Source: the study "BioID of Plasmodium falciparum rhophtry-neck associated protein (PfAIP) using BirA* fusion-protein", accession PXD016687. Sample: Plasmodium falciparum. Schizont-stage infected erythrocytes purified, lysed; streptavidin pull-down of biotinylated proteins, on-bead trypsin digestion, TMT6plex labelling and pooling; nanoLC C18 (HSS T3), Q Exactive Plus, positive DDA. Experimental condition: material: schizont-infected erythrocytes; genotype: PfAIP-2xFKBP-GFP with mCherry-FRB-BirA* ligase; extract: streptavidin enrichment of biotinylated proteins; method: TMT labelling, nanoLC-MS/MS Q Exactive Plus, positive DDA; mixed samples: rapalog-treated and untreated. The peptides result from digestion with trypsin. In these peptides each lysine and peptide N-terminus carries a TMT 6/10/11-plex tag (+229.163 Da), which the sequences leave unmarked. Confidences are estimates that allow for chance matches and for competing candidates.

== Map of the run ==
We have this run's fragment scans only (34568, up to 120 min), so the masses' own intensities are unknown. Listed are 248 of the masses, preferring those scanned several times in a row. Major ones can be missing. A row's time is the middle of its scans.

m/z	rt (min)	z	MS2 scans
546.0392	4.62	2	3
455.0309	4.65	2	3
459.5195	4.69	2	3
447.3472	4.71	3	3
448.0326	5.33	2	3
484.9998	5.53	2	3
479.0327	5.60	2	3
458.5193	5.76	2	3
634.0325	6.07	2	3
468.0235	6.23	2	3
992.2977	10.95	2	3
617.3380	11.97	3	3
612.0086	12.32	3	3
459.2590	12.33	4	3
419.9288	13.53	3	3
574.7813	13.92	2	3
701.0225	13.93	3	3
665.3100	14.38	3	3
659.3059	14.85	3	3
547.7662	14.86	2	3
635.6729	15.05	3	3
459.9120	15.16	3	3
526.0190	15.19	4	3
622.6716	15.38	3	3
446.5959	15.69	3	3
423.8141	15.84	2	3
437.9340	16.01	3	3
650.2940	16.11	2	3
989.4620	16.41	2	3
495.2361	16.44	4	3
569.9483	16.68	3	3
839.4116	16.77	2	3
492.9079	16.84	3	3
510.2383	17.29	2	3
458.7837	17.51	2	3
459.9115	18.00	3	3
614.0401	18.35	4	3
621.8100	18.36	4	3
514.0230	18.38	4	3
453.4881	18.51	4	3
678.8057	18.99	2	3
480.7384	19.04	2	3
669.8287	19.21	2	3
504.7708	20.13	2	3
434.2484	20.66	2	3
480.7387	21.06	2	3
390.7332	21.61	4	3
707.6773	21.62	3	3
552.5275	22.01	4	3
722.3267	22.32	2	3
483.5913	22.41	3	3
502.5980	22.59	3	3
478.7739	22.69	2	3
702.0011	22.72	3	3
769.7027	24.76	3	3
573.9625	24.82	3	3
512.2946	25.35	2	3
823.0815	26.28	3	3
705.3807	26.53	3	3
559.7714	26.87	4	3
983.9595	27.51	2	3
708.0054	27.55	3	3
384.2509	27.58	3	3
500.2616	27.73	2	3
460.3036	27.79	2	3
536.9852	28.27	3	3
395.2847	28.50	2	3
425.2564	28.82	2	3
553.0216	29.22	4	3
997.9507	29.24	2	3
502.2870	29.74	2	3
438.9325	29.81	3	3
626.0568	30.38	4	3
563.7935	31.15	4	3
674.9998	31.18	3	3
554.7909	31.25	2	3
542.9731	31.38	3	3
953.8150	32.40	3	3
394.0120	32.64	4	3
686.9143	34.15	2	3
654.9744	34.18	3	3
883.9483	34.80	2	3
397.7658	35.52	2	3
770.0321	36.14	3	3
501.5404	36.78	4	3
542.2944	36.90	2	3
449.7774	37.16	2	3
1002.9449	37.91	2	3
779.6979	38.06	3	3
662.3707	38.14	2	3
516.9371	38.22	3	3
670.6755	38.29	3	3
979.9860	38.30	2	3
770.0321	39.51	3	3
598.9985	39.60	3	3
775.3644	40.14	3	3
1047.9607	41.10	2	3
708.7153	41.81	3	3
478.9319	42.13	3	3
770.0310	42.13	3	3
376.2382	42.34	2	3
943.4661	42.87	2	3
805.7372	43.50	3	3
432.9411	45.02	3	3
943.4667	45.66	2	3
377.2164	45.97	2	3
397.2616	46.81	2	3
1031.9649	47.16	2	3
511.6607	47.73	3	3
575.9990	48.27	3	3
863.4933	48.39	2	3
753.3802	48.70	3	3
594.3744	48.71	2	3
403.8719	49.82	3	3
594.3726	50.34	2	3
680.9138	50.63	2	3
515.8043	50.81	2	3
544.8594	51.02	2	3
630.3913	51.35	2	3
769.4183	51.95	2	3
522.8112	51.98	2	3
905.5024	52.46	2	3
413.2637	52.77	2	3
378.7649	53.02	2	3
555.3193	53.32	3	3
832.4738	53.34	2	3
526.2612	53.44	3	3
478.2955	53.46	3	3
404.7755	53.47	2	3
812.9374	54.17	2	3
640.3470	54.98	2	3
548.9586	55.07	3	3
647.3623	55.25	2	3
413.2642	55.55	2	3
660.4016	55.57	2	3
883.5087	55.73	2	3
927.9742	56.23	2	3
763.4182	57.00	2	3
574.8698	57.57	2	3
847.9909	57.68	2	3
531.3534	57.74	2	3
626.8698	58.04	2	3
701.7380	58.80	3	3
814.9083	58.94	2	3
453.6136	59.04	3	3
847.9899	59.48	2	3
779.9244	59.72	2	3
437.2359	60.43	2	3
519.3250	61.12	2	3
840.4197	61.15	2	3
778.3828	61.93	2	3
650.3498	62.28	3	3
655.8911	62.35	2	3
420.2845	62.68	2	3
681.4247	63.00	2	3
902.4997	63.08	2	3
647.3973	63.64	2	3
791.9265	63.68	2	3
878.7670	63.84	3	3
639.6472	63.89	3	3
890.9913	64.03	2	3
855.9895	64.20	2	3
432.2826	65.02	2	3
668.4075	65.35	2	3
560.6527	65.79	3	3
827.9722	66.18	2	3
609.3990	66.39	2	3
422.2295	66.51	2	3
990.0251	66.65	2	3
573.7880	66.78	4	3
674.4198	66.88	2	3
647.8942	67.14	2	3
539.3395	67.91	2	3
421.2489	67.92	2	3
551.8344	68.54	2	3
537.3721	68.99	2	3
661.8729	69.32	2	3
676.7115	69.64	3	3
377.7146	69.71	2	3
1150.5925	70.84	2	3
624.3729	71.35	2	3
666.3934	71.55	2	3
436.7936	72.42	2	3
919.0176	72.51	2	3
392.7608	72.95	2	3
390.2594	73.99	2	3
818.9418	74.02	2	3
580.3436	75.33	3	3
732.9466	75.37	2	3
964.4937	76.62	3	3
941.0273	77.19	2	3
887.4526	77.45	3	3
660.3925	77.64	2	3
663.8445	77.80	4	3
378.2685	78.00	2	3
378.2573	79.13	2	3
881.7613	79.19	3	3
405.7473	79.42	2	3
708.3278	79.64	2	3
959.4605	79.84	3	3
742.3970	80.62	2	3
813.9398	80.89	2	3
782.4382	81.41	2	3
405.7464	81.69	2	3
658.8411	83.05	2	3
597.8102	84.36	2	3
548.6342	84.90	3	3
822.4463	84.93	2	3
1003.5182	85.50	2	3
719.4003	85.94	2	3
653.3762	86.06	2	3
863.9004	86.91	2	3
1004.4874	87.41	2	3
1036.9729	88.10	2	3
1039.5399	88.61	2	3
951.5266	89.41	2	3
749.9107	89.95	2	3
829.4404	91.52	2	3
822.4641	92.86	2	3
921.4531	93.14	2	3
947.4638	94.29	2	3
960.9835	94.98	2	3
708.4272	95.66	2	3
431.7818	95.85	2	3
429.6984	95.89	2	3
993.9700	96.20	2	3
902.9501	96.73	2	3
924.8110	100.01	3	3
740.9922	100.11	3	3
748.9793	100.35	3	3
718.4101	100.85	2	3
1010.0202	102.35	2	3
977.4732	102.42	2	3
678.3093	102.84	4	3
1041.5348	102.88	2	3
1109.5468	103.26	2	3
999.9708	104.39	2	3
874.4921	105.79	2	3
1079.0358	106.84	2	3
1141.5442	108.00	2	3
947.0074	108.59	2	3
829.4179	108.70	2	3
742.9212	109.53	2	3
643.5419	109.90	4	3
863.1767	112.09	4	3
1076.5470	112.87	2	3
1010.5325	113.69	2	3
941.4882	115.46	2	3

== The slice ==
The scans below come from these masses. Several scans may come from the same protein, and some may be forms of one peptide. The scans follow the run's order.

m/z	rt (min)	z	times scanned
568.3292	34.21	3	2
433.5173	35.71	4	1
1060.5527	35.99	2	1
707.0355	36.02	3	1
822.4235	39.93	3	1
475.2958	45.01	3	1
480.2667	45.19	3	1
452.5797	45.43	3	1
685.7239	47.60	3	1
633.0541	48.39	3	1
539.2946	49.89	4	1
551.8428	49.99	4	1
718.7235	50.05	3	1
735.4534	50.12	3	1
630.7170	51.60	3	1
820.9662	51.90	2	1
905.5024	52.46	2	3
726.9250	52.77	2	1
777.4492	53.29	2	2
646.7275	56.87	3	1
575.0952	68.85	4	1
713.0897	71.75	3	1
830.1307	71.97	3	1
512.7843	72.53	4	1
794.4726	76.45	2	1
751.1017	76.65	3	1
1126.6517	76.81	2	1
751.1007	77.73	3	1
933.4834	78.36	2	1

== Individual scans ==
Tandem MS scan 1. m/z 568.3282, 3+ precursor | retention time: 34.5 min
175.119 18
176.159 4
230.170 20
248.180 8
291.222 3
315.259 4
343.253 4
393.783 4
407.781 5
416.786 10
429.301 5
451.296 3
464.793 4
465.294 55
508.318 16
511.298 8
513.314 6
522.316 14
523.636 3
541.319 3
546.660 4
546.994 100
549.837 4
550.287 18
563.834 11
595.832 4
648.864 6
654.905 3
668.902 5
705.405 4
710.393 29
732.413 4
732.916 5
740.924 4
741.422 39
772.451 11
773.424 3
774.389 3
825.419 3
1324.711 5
Assigned peaks: 175.119: y1 +R; 513.314: y4 +PLQ; 774.389: y6 +NM[+15.9949]; 343.253: b1 +I; 407.781: b3++ +NK; 465.294: b4++ +N[+0.9840]; 522.316: b5++ +N; 595.832: b6++ +M[+15.9949]; 710.393: y6-CH4SO; 825.419: y7-CH4SO; 315.259: a1; 429.301: a2; 546.994: precursor-CH4SO+++; 230.170: cleaved tag
Best match: INKN[+0.9840]NM[+15.9949]PLQR
Match probability: 98%
Not ruled out: none
Source protein: Rhoptry-associated leucine zipper-like protein 1 (ralp1, A0A193PDH1)

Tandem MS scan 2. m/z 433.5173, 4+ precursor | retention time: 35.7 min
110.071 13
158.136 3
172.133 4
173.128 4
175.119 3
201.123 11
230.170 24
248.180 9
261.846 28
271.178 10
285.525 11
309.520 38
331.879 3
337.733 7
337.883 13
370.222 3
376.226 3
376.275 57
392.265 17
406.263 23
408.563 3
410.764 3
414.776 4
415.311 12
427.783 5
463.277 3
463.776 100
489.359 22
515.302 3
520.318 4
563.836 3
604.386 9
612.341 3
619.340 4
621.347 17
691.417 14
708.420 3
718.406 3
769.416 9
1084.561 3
Assigned peaks: 376.275: y1 +K; 489.359: y2 +I; 604.386: y3 +D; 691.417: y4 +S; 337.733: b2++ +KS; 406.263: b3++ +H; 271.178: b3+++; 463.776: b4++ +D; 309.520: b4+++; 520.318: b5++ +I; 563.836: b6++ +S; 376.226: b6+++; 621.347: b7++ +D; 612.341: b7-H2O++; 173.128: IS-CO internal; 201.123: IS internal; 110.071: immonium H; 230.170: cleaved tag
Best match: KSHDISDIK as its M+1 isotope
Match probability: 99%
Not ruled out: none
Source protein: Rhoptry-associated leucine zipper-like protein 1 (ralp1, A0A193PDH1)

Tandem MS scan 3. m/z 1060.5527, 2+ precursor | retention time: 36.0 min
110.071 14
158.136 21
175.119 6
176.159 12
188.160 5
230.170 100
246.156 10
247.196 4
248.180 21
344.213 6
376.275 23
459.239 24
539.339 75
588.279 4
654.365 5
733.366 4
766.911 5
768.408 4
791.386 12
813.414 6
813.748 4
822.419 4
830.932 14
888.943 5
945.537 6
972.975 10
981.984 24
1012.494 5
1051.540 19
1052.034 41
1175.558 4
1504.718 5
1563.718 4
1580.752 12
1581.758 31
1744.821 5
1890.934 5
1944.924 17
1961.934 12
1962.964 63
Assigned peaks: 376.275: y1 +K; 539.339: y2 +Y; 654.365: y3 +D; 768.408: y4 +N; 830.932: y9++; 344.213: b1 +N; 459.239: b2 +D; 588.279: b3 +E; 945.537: b4 +K; 733.366: b8++; 1580.752: b9 +D; 822.419: y9-NH3++; 1563.718: b9-NH3; 1051.540: precursor-NH3++; 230.170: cleaved tag; 1052.034: precursor-NH3++ isotope; 1581.758: b9 isotope
Best match: NDEKYNENDYK as its M+1 isotope
Match probability: 95%
Not ruled out: none
Source protein: Rhoptry-associated leucine zipper-like protein 1 (ralp1, A0A193PDH1)

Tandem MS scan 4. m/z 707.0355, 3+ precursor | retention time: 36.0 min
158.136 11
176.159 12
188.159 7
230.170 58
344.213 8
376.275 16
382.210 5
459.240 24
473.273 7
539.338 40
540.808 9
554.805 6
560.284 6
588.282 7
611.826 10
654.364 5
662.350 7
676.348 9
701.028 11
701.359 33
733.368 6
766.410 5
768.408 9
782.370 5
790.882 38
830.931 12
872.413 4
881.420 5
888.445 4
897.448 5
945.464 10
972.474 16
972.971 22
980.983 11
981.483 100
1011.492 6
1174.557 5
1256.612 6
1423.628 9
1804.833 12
Assigned peaks: 376.275: y1 +K; 539.338: y2 +Y; 654.364: y3 +D; 768.408: y4 +N; 897.448: y5 +E; 1011.492: y6 +N; 1174.557: y7 +Y; 766.410: y8++ +K; 830.931: y9++ +E; 888.445: y10++ +D; 344.213: b1 +N; 459.240: b2 +D; 588.282: b3 +E; 473.273: b4++ +K; 554.805: b5++ +Y; 611.826: b6++ +N; 676.348: b7++ +E; 733.368: b8++ +N; 790.882: b9++ +D; 872.413: b10++ +Y; 782.370: b9-NH3++; 560.284: a3; 701.028: precursor-H2O+++; 701.359: precursor-NH3+++; 230.170: cleaved tag
Best match: NDEKYNENDYK
Match probability: 99%
Not ruled out: none
Source protein: Rhoptry-associated leucine zipper-like protein 1 (ralp1, A0A193PDH1)

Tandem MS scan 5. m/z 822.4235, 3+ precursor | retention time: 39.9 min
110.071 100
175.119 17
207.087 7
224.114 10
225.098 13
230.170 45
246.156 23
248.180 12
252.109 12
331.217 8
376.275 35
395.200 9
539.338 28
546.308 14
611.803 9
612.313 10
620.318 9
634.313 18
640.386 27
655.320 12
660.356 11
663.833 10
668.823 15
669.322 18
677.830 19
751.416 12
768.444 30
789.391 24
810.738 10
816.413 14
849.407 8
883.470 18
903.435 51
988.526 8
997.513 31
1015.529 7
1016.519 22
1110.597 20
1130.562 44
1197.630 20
Assigned peaks: 376.275: y1 +K; 539.338: y2 +Y; 640.386: y3 +T; 768.444: y4 +Q; 883.470: y5 +D; 997.513: y6 +N; 1110.597: y7 +L; 1197.630: y8 +S; 331.217: b1 +T; 546.308: b3 +SQ; 660.356: b4 +N; 789.391: b5 +E; 903.435: b6 +N; 1016.519: b7 +I; 1130.562: b8 +N; 634.313: b9++ +H; 677.830: b10++ +S; 751.416: y4-NH3; 668.823: b10-H2O++; 669.322: b10-NH3++; 988.526: a7; 816.413: precursor-NH3+++; 207.087: HS-H2O internal; 224.114: NH-CO internal; 225.098: HS internal; 252.109: NH internal; 110.071: immonium H; 230.170: cleaved tag
Best match: TSQNENINHSLNDQTYK as its M+1 isotope
Match probability: 99%
Not ruled out: none
Source protein: Basal complex transmembrane protein 1 (PF3D7_0611600, C6KSW1)

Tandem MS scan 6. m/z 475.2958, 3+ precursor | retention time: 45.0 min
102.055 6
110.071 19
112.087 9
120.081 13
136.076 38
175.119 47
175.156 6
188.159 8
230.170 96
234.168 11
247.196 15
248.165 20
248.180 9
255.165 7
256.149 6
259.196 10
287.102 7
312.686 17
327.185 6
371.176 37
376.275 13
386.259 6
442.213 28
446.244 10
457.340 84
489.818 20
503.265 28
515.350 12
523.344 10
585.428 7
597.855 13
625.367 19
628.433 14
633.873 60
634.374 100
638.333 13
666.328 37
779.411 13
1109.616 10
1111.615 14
Assigned peaks: 175.119: y1 +R; 489.818: y6++; 446.244: b2 +SE; 503.265: b3 +G; 666.328: b4 +Y; 779.411: b5 +I; 515.350: y2-NH3; 628.433: y3-NH3; 638.333: a4; 102.055: immonium E; 112.087: immonium R-NH3; 136.076: immonium Y; 230.170: cleaved tag
Best match: SEGYILKR
Match probability: 99%
Not ruled out: none
Source protein: Uncharacterized protein (PF3D7_0307700, O97255)

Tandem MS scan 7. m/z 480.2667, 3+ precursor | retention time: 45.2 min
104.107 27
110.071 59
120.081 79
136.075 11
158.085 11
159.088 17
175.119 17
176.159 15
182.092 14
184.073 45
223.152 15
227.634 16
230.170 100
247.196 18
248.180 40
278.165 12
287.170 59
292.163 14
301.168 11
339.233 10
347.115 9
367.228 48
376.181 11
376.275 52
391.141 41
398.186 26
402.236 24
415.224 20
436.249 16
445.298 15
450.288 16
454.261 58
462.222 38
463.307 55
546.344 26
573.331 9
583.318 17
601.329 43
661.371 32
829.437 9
Assigned peaks: 376.275: y1 +K; 463.307: y2 +S; 367.228: b1 +H; 454.261: b2 +S; 227.634: b2++; 601.329: b3 +F; 301.168: b3++; 829.437: b5 +LD; 415.224: b5++; 445.298: y2-H2O; 223.152: y2-H2O++; 546.344: y3-CH4SO; 661.371: y4-CH4SO; 436.249: b2-H2O; 583.318: b3-H2O; 292.163: b3-H2O++; 339.233: a1; 573.331: a3; 110.071: immonium H; 120.081: immonium F; 230.170: cleaved tag
Best match: HSFLDM[+15.9949]SK
Match probability: 99%
Not ruled out: none
Source protein: Rhoptry-associated leucine zipper-like protein 1 (ralp1, A0A193PDH1)

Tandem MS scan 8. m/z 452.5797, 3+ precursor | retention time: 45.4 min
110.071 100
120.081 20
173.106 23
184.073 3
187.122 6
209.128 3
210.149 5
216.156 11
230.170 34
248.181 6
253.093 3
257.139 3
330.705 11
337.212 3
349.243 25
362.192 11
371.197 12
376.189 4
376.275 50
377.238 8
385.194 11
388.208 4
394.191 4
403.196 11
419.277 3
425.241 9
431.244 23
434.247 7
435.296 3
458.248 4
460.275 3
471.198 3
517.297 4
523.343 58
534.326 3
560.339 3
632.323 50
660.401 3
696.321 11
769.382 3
Assigned peaks: 376.275: y1 +K; 523.343: y2 +F; 660.401: y3 +H; 330.705: y3++; 377.238: b1 +F; 696.321: b4 +M[+15.9949]GD; 460.275: b2-CH4SO; 517.297: b3-CH4SO; 632.323: b4-CH4SO; 769.382: b5-CH4SO; 349.243: a1; 431.244: precursor-CH4SO+++; 253.093: DH internal; 110.071: immonium H; 120.081: immonium F; 230.170: cleaved tag
Best match: FM[+15.9949]GDHFK
Match probability: 45%
Not ruled out: something unlisted (55%)
Source protein: Uncharacterized protein (PF3D7_1105800, Q8IIU5), if the peptide is right

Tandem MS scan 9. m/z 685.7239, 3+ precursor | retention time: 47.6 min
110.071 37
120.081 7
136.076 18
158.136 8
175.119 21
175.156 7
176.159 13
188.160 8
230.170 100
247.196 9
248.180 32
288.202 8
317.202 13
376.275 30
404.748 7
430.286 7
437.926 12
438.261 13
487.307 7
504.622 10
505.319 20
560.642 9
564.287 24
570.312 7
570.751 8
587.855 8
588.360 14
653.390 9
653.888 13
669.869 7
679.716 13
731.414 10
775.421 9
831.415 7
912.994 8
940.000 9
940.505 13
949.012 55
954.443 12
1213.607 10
Assigned peaks: 376.275: y1 +K; 505.319: y2 +E; 317.202: b1 +S; 430.286: b2 +L; 487.307: b3 +G; 775.421: b10++; 679.716: precursor-NH3+++; 120.081: immonium F; 230.170: cleaved tag
Best match: SLGNNTFKNDEK as its M+1 isotope
Match probability: 80%
Not ruled out: something unlisted (20%)
Source protein: Rhoptry-associated leucine zipper-like protein 1 (ralp1, A0A193PDH1), if the peptide is right

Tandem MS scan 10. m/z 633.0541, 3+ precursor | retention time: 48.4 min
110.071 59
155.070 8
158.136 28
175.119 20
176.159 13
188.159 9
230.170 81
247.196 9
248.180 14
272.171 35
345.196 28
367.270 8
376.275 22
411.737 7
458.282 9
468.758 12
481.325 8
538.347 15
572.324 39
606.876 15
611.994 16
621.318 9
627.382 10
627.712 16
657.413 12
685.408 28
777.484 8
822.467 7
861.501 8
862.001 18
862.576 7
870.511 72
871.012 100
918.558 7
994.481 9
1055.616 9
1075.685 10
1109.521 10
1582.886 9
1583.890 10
Assigned peaks: 376.275: y1 +K; 367.270: y2++ +K; 862.576: y3 +E; 481.325: y4++ +V; 1075.685: y5 +N; 538.347: y5++; 606.876: y6++ +H; 345.196: b1 +D; 458.282: b2 +I; 572.324: b3 +N; 685.408: b4 +I; 822.467: b5 +H; 411.737: b5++; 468.758: b6++ +N; 657.413: a4; 627.382: precursor-NH3+++; 110.071: immonium H; 230.170: cleaved tag; 627.712: precursor-NH3+++ isotope
Best match: DINIHNVEKK
Match probability: 99%
Not ruled out: none
Source protein: Rhoptry-associated leucine zipper-like protein 1 (ralp1, A0A193PDH1)

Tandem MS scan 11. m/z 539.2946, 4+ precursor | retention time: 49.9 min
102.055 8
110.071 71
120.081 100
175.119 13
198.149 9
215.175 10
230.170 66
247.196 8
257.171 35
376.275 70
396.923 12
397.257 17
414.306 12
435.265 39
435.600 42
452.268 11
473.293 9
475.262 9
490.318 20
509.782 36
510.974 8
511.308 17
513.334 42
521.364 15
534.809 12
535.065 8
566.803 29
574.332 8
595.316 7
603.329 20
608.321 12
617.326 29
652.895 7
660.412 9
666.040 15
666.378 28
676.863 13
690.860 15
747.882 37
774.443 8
Assigned peaks: 376.275: y1 +K; 513.334: y2 +H; 257.171: y2++; 774.443: y4 +NF; 452.268: b4++; 509.782: b5++ +D; 566.803: b6++ +N; 617.326: b7++ +T; 690.860: b8++ +F; 747.882: b9++ +N; 608.321: b7-H2O++; 473.293: KD internal; 110.071: immonium H; 120.081: immonium F; 230.170: cleaved tag
Best match: DSNKDNTFNFHK
Match probability: 99%
Not ruled out: none
Source protein: Rhoptry-associated leucine zipper-like protein 1 (ralp1, A0A193PDH1)

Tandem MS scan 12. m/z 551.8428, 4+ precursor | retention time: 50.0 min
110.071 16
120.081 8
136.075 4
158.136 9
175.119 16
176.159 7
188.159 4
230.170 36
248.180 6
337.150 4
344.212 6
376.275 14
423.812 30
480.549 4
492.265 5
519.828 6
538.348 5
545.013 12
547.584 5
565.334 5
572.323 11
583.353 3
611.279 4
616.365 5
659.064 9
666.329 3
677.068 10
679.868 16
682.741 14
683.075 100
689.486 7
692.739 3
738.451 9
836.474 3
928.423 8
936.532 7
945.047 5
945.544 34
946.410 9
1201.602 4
Assigned peaks: 376.275: y1 +K; 423.812: y3++ +LK; 538.348: y5++ +ND; 545.013: y8+++ +KAE; 583.353: y9+++ +D; 344.212: b1 +N; 572.323: b3 +ID; 565.334: b6++ +KAE; 679.868: b8++ +ND; 547.584: precursor-NH3++++; 230.170: cleaved tag
Best match: NIDKAENDLKK
Match probability: 99%
Not ruled out: none
Source protein: Rhoptry-associated leucine zipper-like protein 1 (ralp1, A0A193PDH1)

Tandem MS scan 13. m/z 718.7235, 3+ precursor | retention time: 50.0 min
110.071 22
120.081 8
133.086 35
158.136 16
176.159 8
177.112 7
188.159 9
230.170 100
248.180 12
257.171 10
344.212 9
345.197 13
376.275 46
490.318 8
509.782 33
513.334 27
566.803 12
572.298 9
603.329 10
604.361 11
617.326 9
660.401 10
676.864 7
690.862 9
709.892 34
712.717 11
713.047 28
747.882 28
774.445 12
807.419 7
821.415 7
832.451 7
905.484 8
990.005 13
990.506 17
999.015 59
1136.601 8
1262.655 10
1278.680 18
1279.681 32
The same neutral mass as scan 11, in a different charge state and at about the same time. Recurring here: that scan's b6++, b7++, b8++, b9++, y1, y2, y2++ and y4.
Assigned peaks: 376.275: y1 +K; 513.334: y2 +H; 257.171: y2++; 660.401: y3 +F; 774.445: y4 +N; 1136.601: y7 +NTF; 905.484: y11++; 345.197: b1 +D; 509.782: b5++; 566.803: b6++ +N; 617.326: b7++ +T; 690.862: b8++ +F; 747.882: b9++ +N; 821.415: b10++ +F; 712.717: precursor-H2O+++; 713.047: precursor-NH3+++; 110.071: immonium H; 120.081: immonium F; 230.170: cleaved tag
Best match: DSNKDNTFNFHK
Match probability: 99%
Not ruled out: none
Source protein: Rhoptry-associated leucine zipper-like protein 1 (ralp1, A0A193PDH1)

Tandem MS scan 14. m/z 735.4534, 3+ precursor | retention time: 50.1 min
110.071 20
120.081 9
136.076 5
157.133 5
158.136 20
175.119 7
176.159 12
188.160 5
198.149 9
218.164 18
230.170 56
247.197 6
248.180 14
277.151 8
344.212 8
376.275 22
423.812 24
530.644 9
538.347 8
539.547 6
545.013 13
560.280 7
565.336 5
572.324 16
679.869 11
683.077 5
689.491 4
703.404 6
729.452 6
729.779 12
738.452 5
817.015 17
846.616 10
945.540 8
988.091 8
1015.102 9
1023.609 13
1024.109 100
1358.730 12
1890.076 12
The same neutral mass as scan 12, in a different charge state and at about the same time. The peaks in common include that scan's b1, b3, b6++, b8++, y1, y3++, y5++ and y8+++.
Assigned peaks: 376.275: y1 +K; 846.616: y3 +LK; 423.812: y3++; 538.347: y5++ +ND; 817.015: y8++ +KAE; 545.013: y8+++; 344.212: b1 +N; 572.324: b3 +ID; 565.336: b6++ +KAE; 1358.730: b8 +ND; 679.869: b8++; 729.452: precursor-H2O+++; 729.779: precursor-NH3+++; 230.170: cleaved tag
Best match: NIDKAENDLKK
Match probability: 98%
Not ruled out: none
Source protein: Rhoptry-associated leucine zipper-like protein 1 (ralp1, A0A193PDH1)

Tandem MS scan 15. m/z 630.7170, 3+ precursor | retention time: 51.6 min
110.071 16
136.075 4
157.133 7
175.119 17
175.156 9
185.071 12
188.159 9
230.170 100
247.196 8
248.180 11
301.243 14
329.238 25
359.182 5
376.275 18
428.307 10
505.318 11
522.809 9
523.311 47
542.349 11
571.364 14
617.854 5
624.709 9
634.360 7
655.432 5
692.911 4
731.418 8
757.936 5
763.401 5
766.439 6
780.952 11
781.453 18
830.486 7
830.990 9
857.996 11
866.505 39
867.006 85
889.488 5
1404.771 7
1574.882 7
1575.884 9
Assigned peaks: 376.275: y1 +K; 505.318: y2 +E; 634.360: y3 +E; 763.401: y4 +E; 617.854: y6++ +NK; 731.418: y8++ +NI; 780.952: y9++ +V; 329.238: b1 +V; 428.307: b2 +V; 542.349: b3 +N; 655.432: b4 +I; 692.911: b8++; 301.243: a1; 624.709: precursor-NH3+++; 230.170: cleaved tag; 781.453: y9++ isotope
Best match: VVNINKEEEK as its M+1 isotope
Match probability: 99%
Not ruled out: none
Source protein: Uncharacterized protein (PF3D7_0307700, O97255)

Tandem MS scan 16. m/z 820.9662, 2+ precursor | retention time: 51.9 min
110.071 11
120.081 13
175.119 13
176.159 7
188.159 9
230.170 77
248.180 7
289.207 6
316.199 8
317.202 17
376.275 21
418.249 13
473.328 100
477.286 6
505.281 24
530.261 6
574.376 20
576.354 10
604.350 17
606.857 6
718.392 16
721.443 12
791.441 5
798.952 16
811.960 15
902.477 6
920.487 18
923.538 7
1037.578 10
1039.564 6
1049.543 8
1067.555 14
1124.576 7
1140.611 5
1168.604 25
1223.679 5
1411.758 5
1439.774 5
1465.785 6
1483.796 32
Assigned peaks: 376.275: y1 +K; 473.328: y2 +P; 574.376: y3 +T; 721.443: y4 +F; 923.538: y6 +TT; 1037.578: y7 +N; 1223.679: y9 +SV; 317.202: b1 +S; 418.249: b2 +T; 505.281: b3 +S; 604.350: b4 +V; 718.392: b5 +N; 920.487: b7 +TT; 1067.555: b8 +F; 1168.604: b9 +T; 902.477: b7-H2O; 1049.543: b8-H2O; 289.207: a1; 477.286: a3; 576.354: a4; 1039.564: a8; 1140.611: a9; 811.960: precursor-H2O++; 120.081: immonium F; 230.170: cleaved tag
Best match: STSVNTTFTPK
Match probability: 99%
Not ruled out: none
Source protein: Rhoptry-associated leucine zipper-like protein 1 (ralp1, A0A193PDH1)

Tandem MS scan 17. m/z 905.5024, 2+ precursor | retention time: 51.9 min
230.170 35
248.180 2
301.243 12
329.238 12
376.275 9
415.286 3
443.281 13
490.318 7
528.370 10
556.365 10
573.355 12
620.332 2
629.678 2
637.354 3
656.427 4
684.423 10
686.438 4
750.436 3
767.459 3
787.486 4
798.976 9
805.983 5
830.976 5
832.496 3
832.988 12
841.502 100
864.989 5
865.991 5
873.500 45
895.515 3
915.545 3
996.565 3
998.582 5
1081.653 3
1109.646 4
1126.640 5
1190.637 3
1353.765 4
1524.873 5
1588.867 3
Assigned peaks: 376.275: y1 +K; 490.318: y2 +N; 637.354: y3 +M[+15.9949]; 750.436: y4 +I; 329.238: b1 +V; 443.281: b2 +N; 556.365: b3 +I; 684.423: b4 +Q; 573.355: y3-CH4SO; 620.332: y3-NH3; 686.438: y4-CH4SO; 787.486: y5-CH4SO; 915.545: y6-CH4SO; 1190.637: y8-CH4SO; 767.459: b5-CH4SO; 895.515: b6-CH4SO; 996.565: b7-CH4SO; 1109.646: b8-CH4SO; 301.243: a1; 415.286: a2; 528.370: a3; 656.427: a4; 873.500: precursor-CH4SO++; 230.170: cleaved tag
Best match: VNIQM[+15.9949]QTIM[+15.9949]NK
Match probability: 99%
Not ruled out: none
Source protein: Uncharacterized protein (PF3D7_1105800, Q8IIU5)

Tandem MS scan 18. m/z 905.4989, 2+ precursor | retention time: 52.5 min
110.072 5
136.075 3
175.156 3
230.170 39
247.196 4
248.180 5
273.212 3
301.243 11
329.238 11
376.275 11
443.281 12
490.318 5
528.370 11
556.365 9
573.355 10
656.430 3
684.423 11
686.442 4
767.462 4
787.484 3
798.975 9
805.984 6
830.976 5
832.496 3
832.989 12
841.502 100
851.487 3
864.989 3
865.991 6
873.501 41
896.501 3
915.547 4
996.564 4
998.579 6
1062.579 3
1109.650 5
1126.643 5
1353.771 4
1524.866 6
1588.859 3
Same precursor as scan 17. Recurring here: scan 17's b1, b2, b3, b4, y1 and y2.
Assigned peaks: 376.275: y1 +K; 490.318: y2 +N; 851.487: y5 +TIM[+15.9949]; 329.238: b1 +V; 443.281: b2 +N; 556.365: b3 +I; 684.423: b4 +Q; 573.355: y3-CH4SO; 686.442: y4-CH4SO; 787.484: y5-CH4SO; 915.547: y6-CH4SO; 1062.579: y7-CH4SO; 767.462: b5-CH4SO; 996.564: b7-CH4SO; 1109.650: b8-CH4SO; 301.243: a1; 528.370: a3; 656.430: a4; 873.501: precursor-CH4SO++; 896.501: precursor-H2O++; 230.170: cleaved tag
Best match: VNIQM[+15.9949]QTIM[+15.9949]NK
Match probability: 99%
Not ruled out: none
Source protein: Uncharacterized protein (PF3D7_1105800, Q8IIU5)

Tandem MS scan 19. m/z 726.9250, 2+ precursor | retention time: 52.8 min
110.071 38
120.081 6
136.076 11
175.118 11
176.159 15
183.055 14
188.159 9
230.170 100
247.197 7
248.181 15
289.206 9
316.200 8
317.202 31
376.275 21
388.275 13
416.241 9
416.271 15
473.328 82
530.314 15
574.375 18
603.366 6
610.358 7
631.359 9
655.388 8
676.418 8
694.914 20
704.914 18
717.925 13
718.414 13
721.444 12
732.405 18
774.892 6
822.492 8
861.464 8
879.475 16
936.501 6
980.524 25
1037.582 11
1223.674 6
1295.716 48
Against scan 16, this peptide measures about 188.08 Da lighter. Shared peaks include scan 16's b1, y1, y2, y3, y4 and y7. Moved by the same mass: scan 16's b4 to 416.271 (b2 here), b5 to 530.314 (b3 here), b7 to 732.405 (b5 here), b8 to 879.475 (b6 here), b9 to 980.524 (b7 here).
Assigned peaks: 376.275: y1 +K; 473.328: y2 +P; 574.375: y3 +T; 721.444: y4 +F; 822.492: y5 +T; 1037.582: y7 +NT; 317.202: b1 +S; 416.271: b2 +V; 530.314: b3 +N; 631.359: b4 +T; 732.405: b5 +T; 879.475: b6 +F; 980.524: b7 +T; 861.464: b6-H2O; 289.206: a1; 388.275: a2; 603.366: a4; 717.925: precursor-H2O++; 718.414: precursor-NH3++; 120.081: immonium F; 230.170: cleaved tag
Best match: SVNTTFTPK
Match probability: 99%
Not ruled out: none
Source protein: Rhoptry-associated leucine zipper-like protein 1 (ralp1, A0A193PDH1)

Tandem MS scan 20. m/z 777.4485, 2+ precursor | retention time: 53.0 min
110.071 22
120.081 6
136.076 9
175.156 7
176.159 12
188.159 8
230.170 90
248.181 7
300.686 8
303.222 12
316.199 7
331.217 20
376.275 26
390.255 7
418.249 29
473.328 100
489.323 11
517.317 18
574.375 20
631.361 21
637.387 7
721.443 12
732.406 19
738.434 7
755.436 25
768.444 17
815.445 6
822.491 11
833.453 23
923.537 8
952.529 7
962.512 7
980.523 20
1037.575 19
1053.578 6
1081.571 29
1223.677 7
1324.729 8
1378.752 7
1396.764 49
Against scan 16, the neutral mass is about 87.04 Da lighter. The peaks in common include that scan's y1, y2, y3, y4, y6, y7 and y9. Moved by the same mass: that scan's b2 to 331.217 (b1 here), b3 to 418.249 (b2 here), b4 to 517.317 (b3 here), b5 to 631.361 (b4 here), b7 to 833.453 (b6 here).
Assigned peaks: 376.275: y1 +K; 473.328: y2 +P; 574.375: y3 +T; 721.443: y4 +F; 822.491: y5 +T; 923.537: y6 +T; 1037.575: y7 +N; 1223.677: y9 +SV; 331.217: b1 +T; 418.249: b2 +S; 517.317: b3 +V; 631.361: b4 +N; 732.406: b5 +T; 833.453: b6 +T; 980.523: b7 +F; 1081.571: b8 +T; 815.445: b6-H2O; 962.512: b7-H2O; 303.222: a1; 390.255: a2; 489.323: a3; 952.529: a7; 1053.578: a8; 768.444: precursor-H2O++; 120.081: immonium F; 230.170: cleaved tag
Best match: TSVNTTFTPK
Match probability: 99%
Not ruled out: none
Source protein: Rhoptry-associated leucine zipper-like protein 1 (ralp1, A0A193PDH1)

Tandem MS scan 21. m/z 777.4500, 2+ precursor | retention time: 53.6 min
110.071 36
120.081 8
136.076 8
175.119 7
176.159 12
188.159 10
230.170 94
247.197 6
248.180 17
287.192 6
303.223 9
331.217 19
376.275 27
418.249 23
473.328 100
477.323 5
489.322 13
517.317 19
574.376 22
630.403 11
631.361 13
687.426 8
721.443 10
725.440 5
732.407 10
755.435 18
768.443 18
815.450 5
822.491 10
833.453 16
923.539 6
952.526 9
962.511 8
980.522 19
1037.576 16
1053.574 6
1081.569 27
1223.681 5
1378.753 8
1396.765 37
Same precursor as scan 20. The peaks in common include scan 20's y1, y2, y3, y4, y5, y6, y7 and y9.
Assigned peaks: 376.275: y1 +K; 473.328: y2 +P; 574.376: y3 +T; 721.443: y4 +F; 822.491: y5 +T; 923.539: y6 +T; 1037.576: y7 +N; 1223.681: y9 +SV; 331.217: b1 +T; 418.249: b2 +S; 517.317: b3 +V; 631.361: b4 +N; 732.407: b5 +T; 833.453: b6 +T; 980.522: b7 +F; 1081.569: b8 +T; 815.450: b6-H2O; 962.511: b7-H2O; 303.223: a1; 489.322: a3; 952.526: a7; 1053.574: a8; 768.443: precursor-H2O++; 120.081: immonium F; 230.170: cleaved tag
Best match: TSVNTTFTPK
Match probability: 99%
Not ruled out: none
Source protein: Rhoptry-associated leucine zipper-like protein 1 (ralp1, A0A193PDH1)

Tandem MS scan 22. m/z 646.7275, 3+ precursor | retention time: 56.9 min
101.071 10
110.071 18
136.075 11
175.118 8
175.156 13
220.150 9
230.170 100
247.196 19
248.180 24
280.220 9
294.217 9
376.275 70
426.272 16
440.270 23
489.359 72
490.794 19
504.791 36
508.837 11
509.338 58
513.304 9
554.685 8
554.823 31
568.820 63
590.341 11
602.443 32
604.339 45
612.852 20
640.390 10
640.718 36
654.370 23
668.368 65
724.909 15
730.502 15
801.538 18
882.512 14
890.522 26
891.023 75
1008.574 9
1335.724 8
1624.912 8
Assigned peaks: 376.275: y1 +K; 489.359: y2 +L; 602.443: y3 +I; 730.502: y4 +Q; 801.538: y5 +A; 294.217: b1++ +K; 440.270: b3++ +YE; 1008.574: b4 +E; 504.791: b4++; 568.820: b5++ +Q; 604.339: b6++ +A; 1335.724: b7 +Q; 668.368: b7++; 724.909: b8++ +I; 640.390: precursor-H2O+++; 640.718: precursor-NH3+++; 426.272: AQIL internal; 101.071: immonium Q; 136.075: immonium Y; 230.170: cleaved tag
Best match: KYEEQAQILK as its M+1 isotope
Match probability: 99%
Not ruled out: none
Source protein: High mobility group protein B4, putative (PF3D7_1359200, Q8IDB5)

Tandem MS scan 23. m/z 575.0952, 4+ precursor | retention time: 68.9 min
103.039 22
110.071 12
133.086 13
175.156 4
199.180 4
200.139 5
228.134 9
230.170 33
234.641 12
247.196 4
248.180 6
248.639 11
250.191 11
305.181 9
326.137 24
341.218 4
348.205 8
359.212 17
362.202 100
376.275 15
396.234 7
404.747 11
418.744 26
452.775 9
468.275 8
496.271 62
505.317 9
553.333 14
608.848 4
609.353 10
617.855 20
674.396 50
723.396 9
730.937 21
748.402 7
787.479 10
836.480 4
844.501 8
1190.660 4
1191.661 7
Assigned peaks: 376.275: y1 +K; 505.317: y2 +E; 748.402: y4 +NE; 553.333: y5++ +K; 617.855: y6++ +E; 674.396: y7++ +L; 730.937: y8++ +L; 787.479: y9++ +L; 844.501: y10++ +N; 359.212: b1 +E; 496.271: b2 +H; 248.639: b2++; 609.353: b3 +I; 305.181: b3++; 723.396: b4 +N; 362.202: b4++; 836.480: b5 +L; 418.744: b5++; 608.848: y6-H2O++; 468.275: a2; 200.139: IN-CO internal; 228.134: IN internal; 341.218: INL internal; 110.071: immonium H; 230.170: cleaved tag
Best match: EHINLLLEKNEEK as its M+1 isotope
Match probability: 99%
Not ruled out: none
Source protein: Uncharacterized protein (PF3D7_0307700, O97255)

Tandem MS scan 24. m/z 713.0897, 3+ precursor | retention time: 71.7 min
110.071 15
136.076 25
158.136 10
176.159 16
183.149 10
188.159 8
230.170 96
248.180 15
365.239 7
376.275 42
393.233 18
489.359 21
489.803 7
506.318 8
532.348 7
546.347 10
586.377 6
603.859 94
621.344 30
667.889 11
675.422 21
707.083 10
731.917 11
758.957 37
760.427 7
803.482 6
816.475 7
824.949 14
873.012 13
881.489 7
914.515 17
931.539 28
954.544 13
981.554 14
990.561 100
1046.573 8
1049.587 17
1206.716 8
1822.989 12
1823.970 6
Assigned peaks: 376.275: y1 +K; 489.359: y2 +L; 675.422: y4 +GE; 803.482: y5 +Q; 931.539: y6 +Q; 1046.573: y7 +D; 758.957: y9++ +KL; 816.475: y10++ +D; 873.012: y11++ +I; 393.233: b1 +Y; 506.318: b2 +I; 621.344: b3 +D; 489.803: b4++ +K; 546.347: b5++ +L; 1206.716: b6 +D; 603.859: b6++; 667.889: b7++ +Q; 731.917: b8++ +Q; 760.427: b9++ +G; 824.949: b10++ +E; 881.489: b11++ +L; 914.515: y6-NH3; 365.239: a1; 707.083: precursor-H2O+++; 586.377: IDK internal; 136.076: immonium Y; 230.170: cleaved tag
Best match: YIDKLDQQGELK
Match probability: 99%
Not ruled out: none
Source protein: Rhoptry-associated leucine zipper-like protein 1 (ralp1, A0A193PDH1)

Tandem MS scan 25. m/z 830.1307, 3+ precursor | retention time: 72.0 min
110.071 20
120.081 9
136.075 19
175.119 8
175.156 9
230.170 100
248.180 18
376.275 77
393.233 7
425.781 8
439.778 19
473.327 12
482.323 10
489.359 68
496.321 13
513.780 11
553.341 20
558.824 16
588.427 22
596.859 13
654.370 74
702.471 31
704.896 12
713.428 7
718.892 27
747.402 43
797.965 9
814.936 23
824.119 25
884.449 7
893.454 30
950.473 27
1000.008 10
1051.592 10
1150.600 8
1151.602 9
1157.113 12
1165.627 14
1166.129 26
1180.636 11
Assigned peaks: 376.275: y1 +K; 489.359: y2 +L; 588.427: y3 +V; 702.471: y4 +N; 1051.592: y7 +GYE; 1180.636: y8 +E; 393.233: b1 +Y; 439.778: b3++ +KQ; 496.321: b4++ +L; 553.341: b5++ +N; 596.859: b6++ +S; 654.370: b7++ +D; 718.892: b8++ +E; 747.402: b9++ +G; 893.454: b11++ +YE; 950.473: b12++ +N; 1000.008: b13++ +V; 884.449: b11-H2O++; 824.119: precursor-NH3+++; 136.075: immonium Y; 230.170: cleaved tag
Best match: YKQLNSDEGYENVLK as its M+1 isotope
Match probability: 99%
Not ruled out: none
Source protein: Uncharacterized protein (PF3D7_0307700, O97255)

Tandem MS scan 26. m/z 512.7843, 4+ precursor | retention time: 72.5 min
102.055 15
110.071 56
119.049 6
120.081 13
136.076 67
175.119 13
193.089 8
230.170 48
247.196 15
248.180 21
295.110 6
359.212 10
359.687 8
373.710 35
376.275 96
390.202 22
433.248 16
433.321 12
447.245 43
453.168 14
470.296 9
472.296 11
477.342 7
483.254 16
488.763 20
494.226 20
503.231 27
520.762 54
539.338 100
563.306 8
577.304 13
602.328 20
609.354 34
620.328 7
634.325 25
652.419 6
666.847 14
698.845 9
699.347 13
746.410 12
Assigned peaks: 376.275: y1 +K; 539.338: y2 +Y; 652.419: y3 +L; 359.212: b1 +E; 472.296: b2 +I; 609.354: b3 +H; 746.410: b4 +H; 373.710: b4++; 447.245: b5++ +F; 520.762: b6++ +M[+15.9949]; 577.304: b7++ +L; 634.325: b8++ +N; 698.845: b9++ +E; 295.110: FM[+15.9949] internal; 102.055: immonium E; 110.071: immonium H; 120.081: immonium F; 136.076: immonium Y; 230.170: cleaved tag; 699.347: b9++ isotope
Best match: EIHHFM[+15.9949]LNELYK
Match probability: 99%
Not ruled out: none
Source protein: Uncharacterized protein (PF3D7_1105800, Q8IIU5)

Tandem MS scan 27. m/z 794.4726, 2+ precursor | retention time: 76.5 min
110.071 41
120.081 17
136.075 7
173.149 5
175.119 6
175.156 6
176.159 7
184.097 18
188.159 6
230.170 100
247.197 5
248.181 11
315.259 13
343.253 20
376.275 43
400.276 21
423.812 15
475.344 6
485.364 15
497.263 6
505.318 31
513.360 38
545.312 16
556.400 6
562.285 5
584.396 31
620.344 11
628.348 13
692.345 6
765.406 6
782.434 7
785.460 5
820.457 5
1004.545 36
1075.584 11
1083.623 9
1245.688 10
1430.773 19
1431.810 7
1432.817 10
Assigned peaks: 376.275: y1 +K; 505.318: y2 +E; 620.344: y3 +D; 820.457: y5 +SI; 1004.545: y7 +PS; 1075.584: y8 +A; 1245.688: y10 +GL; 343.253: b1 +L; 400.276: b2 +G; 513.360: b3 +L; 584.396: b4 +A; 1083.623: b9; 315.259: a1; 485.364: a3; 556.400: a4; 785.460: precursor-H2O++; 230.170: cleaved tag
Best match: LGLAPSSIDEK
Match probability: 99%
Not ruled out: none
Source protein: Calmodulin (PF3D7_1246400, Q8I4W8)

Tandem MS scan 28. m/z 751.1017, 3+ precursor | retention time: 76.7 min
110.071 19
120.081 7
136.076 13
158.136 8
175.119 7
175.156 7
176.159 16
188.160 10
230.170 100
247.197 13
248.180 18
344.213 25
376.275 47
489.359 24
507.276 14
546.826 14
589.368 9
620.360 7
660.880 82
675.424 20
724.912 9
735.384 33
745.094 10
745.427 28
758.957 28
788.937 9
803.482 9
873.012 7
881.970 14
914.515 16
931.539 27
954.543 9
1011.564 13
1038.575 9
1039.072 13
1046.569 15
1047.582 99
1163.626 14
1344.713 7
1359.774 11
Against scan 24, the neutral mass is about 114.04 Da heavier. Recurring here: scan 24's y1, y2, y4, y5, y6, y7, y9++ and y11++. Shifted by that mass, divided by the ion's charge: scan 24's b1 to 507.276 (b2 here), b2 to 620.360 (b3 here), b3 to 735.384 (b4 here), b4++ to 546.826 (b5++ here), b6++ to 660.880 (b7++ here).
Assigned peaks: 376.275: y1 +K; 489.359: y2 +L; 675.424: y4 +GE; 803.482: y5 +Q; 931.539: y6 +Q; 1046.569: y7 +D; 758.957: y9++ +KL; 873.012: y11++ +ID; 954.543: y12++ +Y; 344.213: b1 +N; 507.276: b2 +Y; 620.360: b3 +I; 735.384: b4 +D; 546.826: b5++ +K; 660.880: b7++ +LD; 724.912: b8++ +Q; 788.937: b9++ +Q; 881.970: b11++ +GE; 914.515: y6-NH3; 745.094: precursor-H2O+++; 745.427: precursor-NH3+++; 136.076: immonium Y; 230.170: cleaved tag
Best match: NYIDKLDQQGELK
Match probability: 99%
Not ruled out: none
Source protein: Rhoptry-associated leucine zipper-like protein 1 (ralp1, A0A193PDH1)

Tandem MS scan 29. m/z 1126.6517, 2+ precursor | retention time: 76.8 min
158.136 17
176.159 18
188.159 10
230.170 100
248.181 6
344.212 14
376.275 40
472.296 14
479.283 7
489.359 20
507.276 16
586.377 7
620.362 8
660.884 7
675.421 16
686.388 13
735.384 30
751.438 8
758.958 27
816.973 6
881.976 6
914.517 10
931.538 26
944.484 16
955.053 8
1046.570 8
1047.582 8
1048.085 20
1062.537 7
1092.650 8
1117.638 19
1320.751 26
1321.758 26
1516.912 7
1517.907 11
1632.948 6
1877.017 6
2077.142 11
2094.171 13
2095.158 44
Assigned peaks: 376.275: y1 +K; 489.359: y2 +L; 675.421: y4 +GE; 931.538: y6 +QQ; 1046.570: y7 +D; 1516.912: y9 +KL; 758.958: y9++; 344.212: b1 +N; 507.276: b2 +Y; 620.362: b3 +I; 735.384: b4 +D; 1092.650: b5 +K; 1320.751: b7 +LD; 660.884: b7++; 881.976: b11++; 914.517: y6-NH3; 479.283: a2; 1117.638: precursor-NH3++; 586.377: IDK internal; 230.170: cleaved tag; 1047.582: y7 isotope; 1321.758: b7 isotope; 1517.907: y9 isotope
Best match: NYIDKLDQQGELK as its M+1 isotope
Match probability: 99%
Not ruled out: none
Source protein: Rhoptry-associated leucine zipper-like protein 1 (ralp1, A0A193PDH1)

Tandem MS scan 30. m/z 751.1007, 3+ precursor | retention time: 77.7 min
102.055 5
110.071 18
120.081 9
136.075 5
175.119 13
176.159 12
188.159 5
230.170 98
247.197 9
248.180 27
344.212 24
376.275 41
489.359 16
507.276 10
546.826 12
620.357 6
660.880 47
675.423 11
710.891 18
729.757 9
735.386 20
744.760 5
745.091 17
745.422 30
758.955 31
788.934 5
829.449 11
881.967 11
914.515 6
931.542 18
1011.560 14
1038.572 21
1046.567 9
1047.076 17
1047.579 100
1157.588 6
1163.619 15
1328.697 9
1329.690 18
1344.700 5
The same precursor as scan 28. Recurring here: that scan's b9++, b11++, y1, y2, y4, y6, y7 and y9++.
Assigned peaks: 376.275: y1 +K; 489.359: y2 +L; 675.423: y4 +GE; 931.542: y6 +QQ; 1046.567: y7 +D; 758.955: y9++ +KL; 344.212: b1 +N; 507.276: b2 +Y; 620.357: b3 +I; 735.386: b4 +D; 546.826: b5++ +K; 660.880: b7++ +LD; 788.934: b9++ +QQ; 881.967: b11++ +GE; 914.515: y6-NH3; 745.091: precursor-H2O+++; 745.422: precursor-NH3+++; 102.055: immonium E; 136.075: immonium Y; 230.170: cleaved tag
Best match: NYIDKLDQQGELK
Match probability: 99%
Not ruled out: none
Source protein: Rhoptry-associated leucine zipper-like protein 1 (ralp1, A0A193PDH1)

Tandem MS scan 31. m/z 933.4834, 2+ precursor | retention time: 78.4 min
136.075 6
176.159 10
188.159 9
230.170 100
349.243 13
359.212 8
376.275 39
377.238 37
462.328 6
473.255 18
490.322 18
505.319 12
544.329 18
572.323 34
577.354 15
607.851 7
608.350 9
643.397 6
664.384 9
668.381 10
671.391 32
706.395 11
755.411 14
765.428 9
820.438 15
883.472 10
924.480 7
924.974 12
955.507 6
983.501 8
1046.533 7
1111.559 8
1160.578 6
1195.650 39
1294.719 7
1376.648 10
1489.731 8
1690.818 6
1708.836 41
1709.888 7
Assigned peaks: 376.275: y1 +K; 505.319: y2 +E; 668.381: y3 +Y; 755.411: y4 +S; 883.472: y5 +Q; 1046.533: y6 +Y; 1160.578: y7 +N; 1376.648: y9 +SE; 1489.731: y10 +L; 377.238: b1 +F; 490.322: b2 +L; 577.354: b3 +S; 706.395: b4 +E; 820.438: b5 +N; 983.501: b6 +Y; 1111.559: b7 +Q; 349.243: a1; 462.328: a2; 955.507: a6; 924.480: precursor-H2O++; 924.974: precursor-NH3++; 136.075: immonium Y; 230.170: cleaved tag
Best match: FLSENYQSYEK
Match probability: 90%
Not ruled out: none
Source protein: Rhoptry-associated leucine zipper-like protein 1 (ralp1, A0A193PDH1)

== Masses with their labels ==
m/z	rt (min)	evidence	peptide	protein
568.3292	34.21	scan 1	INKN[+0.9840]NM[+15.9949]PLQR	ralp1
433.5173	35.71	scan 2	KSHDISDIK as its M+1 isotope	ralp1
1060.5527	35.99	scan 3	NDEKYNENDYK as its M+1 isotope	ralp1
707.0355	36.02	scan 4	NDEKYNENDYK	ralp1
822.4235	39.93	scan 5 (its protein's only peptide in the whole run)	TSQNENINHSLNDQTYK as its M+1 isotope	Basal complex transmembrane protein 1 (C6KSW1) (rests on one peptide)
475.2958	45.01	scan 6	SEGYILKR	Uncharacterized protein (O97255)
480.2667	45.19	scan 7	HSFLDM[+15.9949]SK	ralp1
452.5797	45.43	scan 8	FM[+15.9949]GDHFK (only a guess)	Uncharacterized protein (Q8IIU5), if the peptide is right
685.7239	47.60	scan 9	SLGNNTFKNDEK as its M+1 isotope (uncertain)	ralp1, if the peptide is right
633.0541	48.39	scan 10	DINIHNVEKK	ralp1
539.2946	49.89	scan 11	DSNKDNTFNFHK	ralp1
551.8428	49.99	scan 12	NIDKAENDLKK	ralp1
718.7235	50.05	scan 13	DSNKDNTFNFHK	ralp1
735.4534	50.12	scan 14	NIDKAENDLKK	ralp1
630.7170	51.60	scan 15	VVNINKEEEK as its M+1 isotope	Uncharacterized protein (O97255)
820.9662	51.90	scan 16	STSVNTTFTPK	ralp1
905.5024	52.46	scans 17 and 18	VNIQM[+15.9949]QTIM[+15.9949]NK	Uncharacterized protein (Q8IIU5)
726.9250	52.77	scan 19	SVNTTFTPK	ralp1
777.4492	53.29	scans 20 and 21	TSVNTTFTPK	ralp1
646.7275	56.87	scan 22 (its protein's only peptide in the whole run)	KYEEQAQILK as its M+1 isotope	High mobility group protein B4, putative (Q8IDB5) (rests on one peptide)
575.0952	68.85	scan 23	EHINLLLEKNEEK as its M+1 isotope	Uncharacterized protein (O97255)
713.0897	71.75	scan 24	YIDKLDQQGELK	ralp1
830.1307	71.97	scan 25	YKQLNSDEGYENVLK as its M+1 isotope	Uncharacterized protein (O97255)
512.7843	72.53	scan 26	EIHHFM[+15.9949]LNELYK	Uncharacterized protein (Q8IIU5)
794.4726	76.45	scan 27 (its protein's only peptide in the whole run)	LGLAPSSIDEK	Calmodulin (Q8I4W8) (rests on one peptide)
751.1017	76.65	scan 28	NYIDKLDQQGELK	ralp1
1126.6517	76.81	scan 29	NYIDKLDQQGELK as its M+1 isotope	ralp1
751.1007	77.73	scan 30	NYIDKLDQQGELK	ralp1
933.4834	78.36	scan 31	FLSENYQSYEK	ralp1

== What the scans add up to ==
- Scans 1, 2, 3, 4, 7, 10, 11, 12, 13, 14, 16, 19, 20, 21, 24, 28, 29, 30 and 31: 13 peptides of Rhoptry-associated leucine zipper-like protein 1 (ralp1, A0A193PDH1). These scans cover residues 28-37, 44-53, 178-189, 270-280, 333-343, 355-367, 374-381, 411-419 and 538-559 of its 677 residues. Scan 9 may belong here too.
- Scans 6, 15, 23 and 25: 4 peptides of Uncharacterized protein (PF3D7_0307700, O97255). These scans cover residues 163-175, 285-294, 521-528 and 543-557 of its 1826 residues.
- Scans 17, 18 and 26: 2 peptides of Uncharacterized protein (PF3D7_1105800, Q8IIU5). These scans cover residues 167-178 and 240-250 of its 266 residues. Scan 8 may belong here too.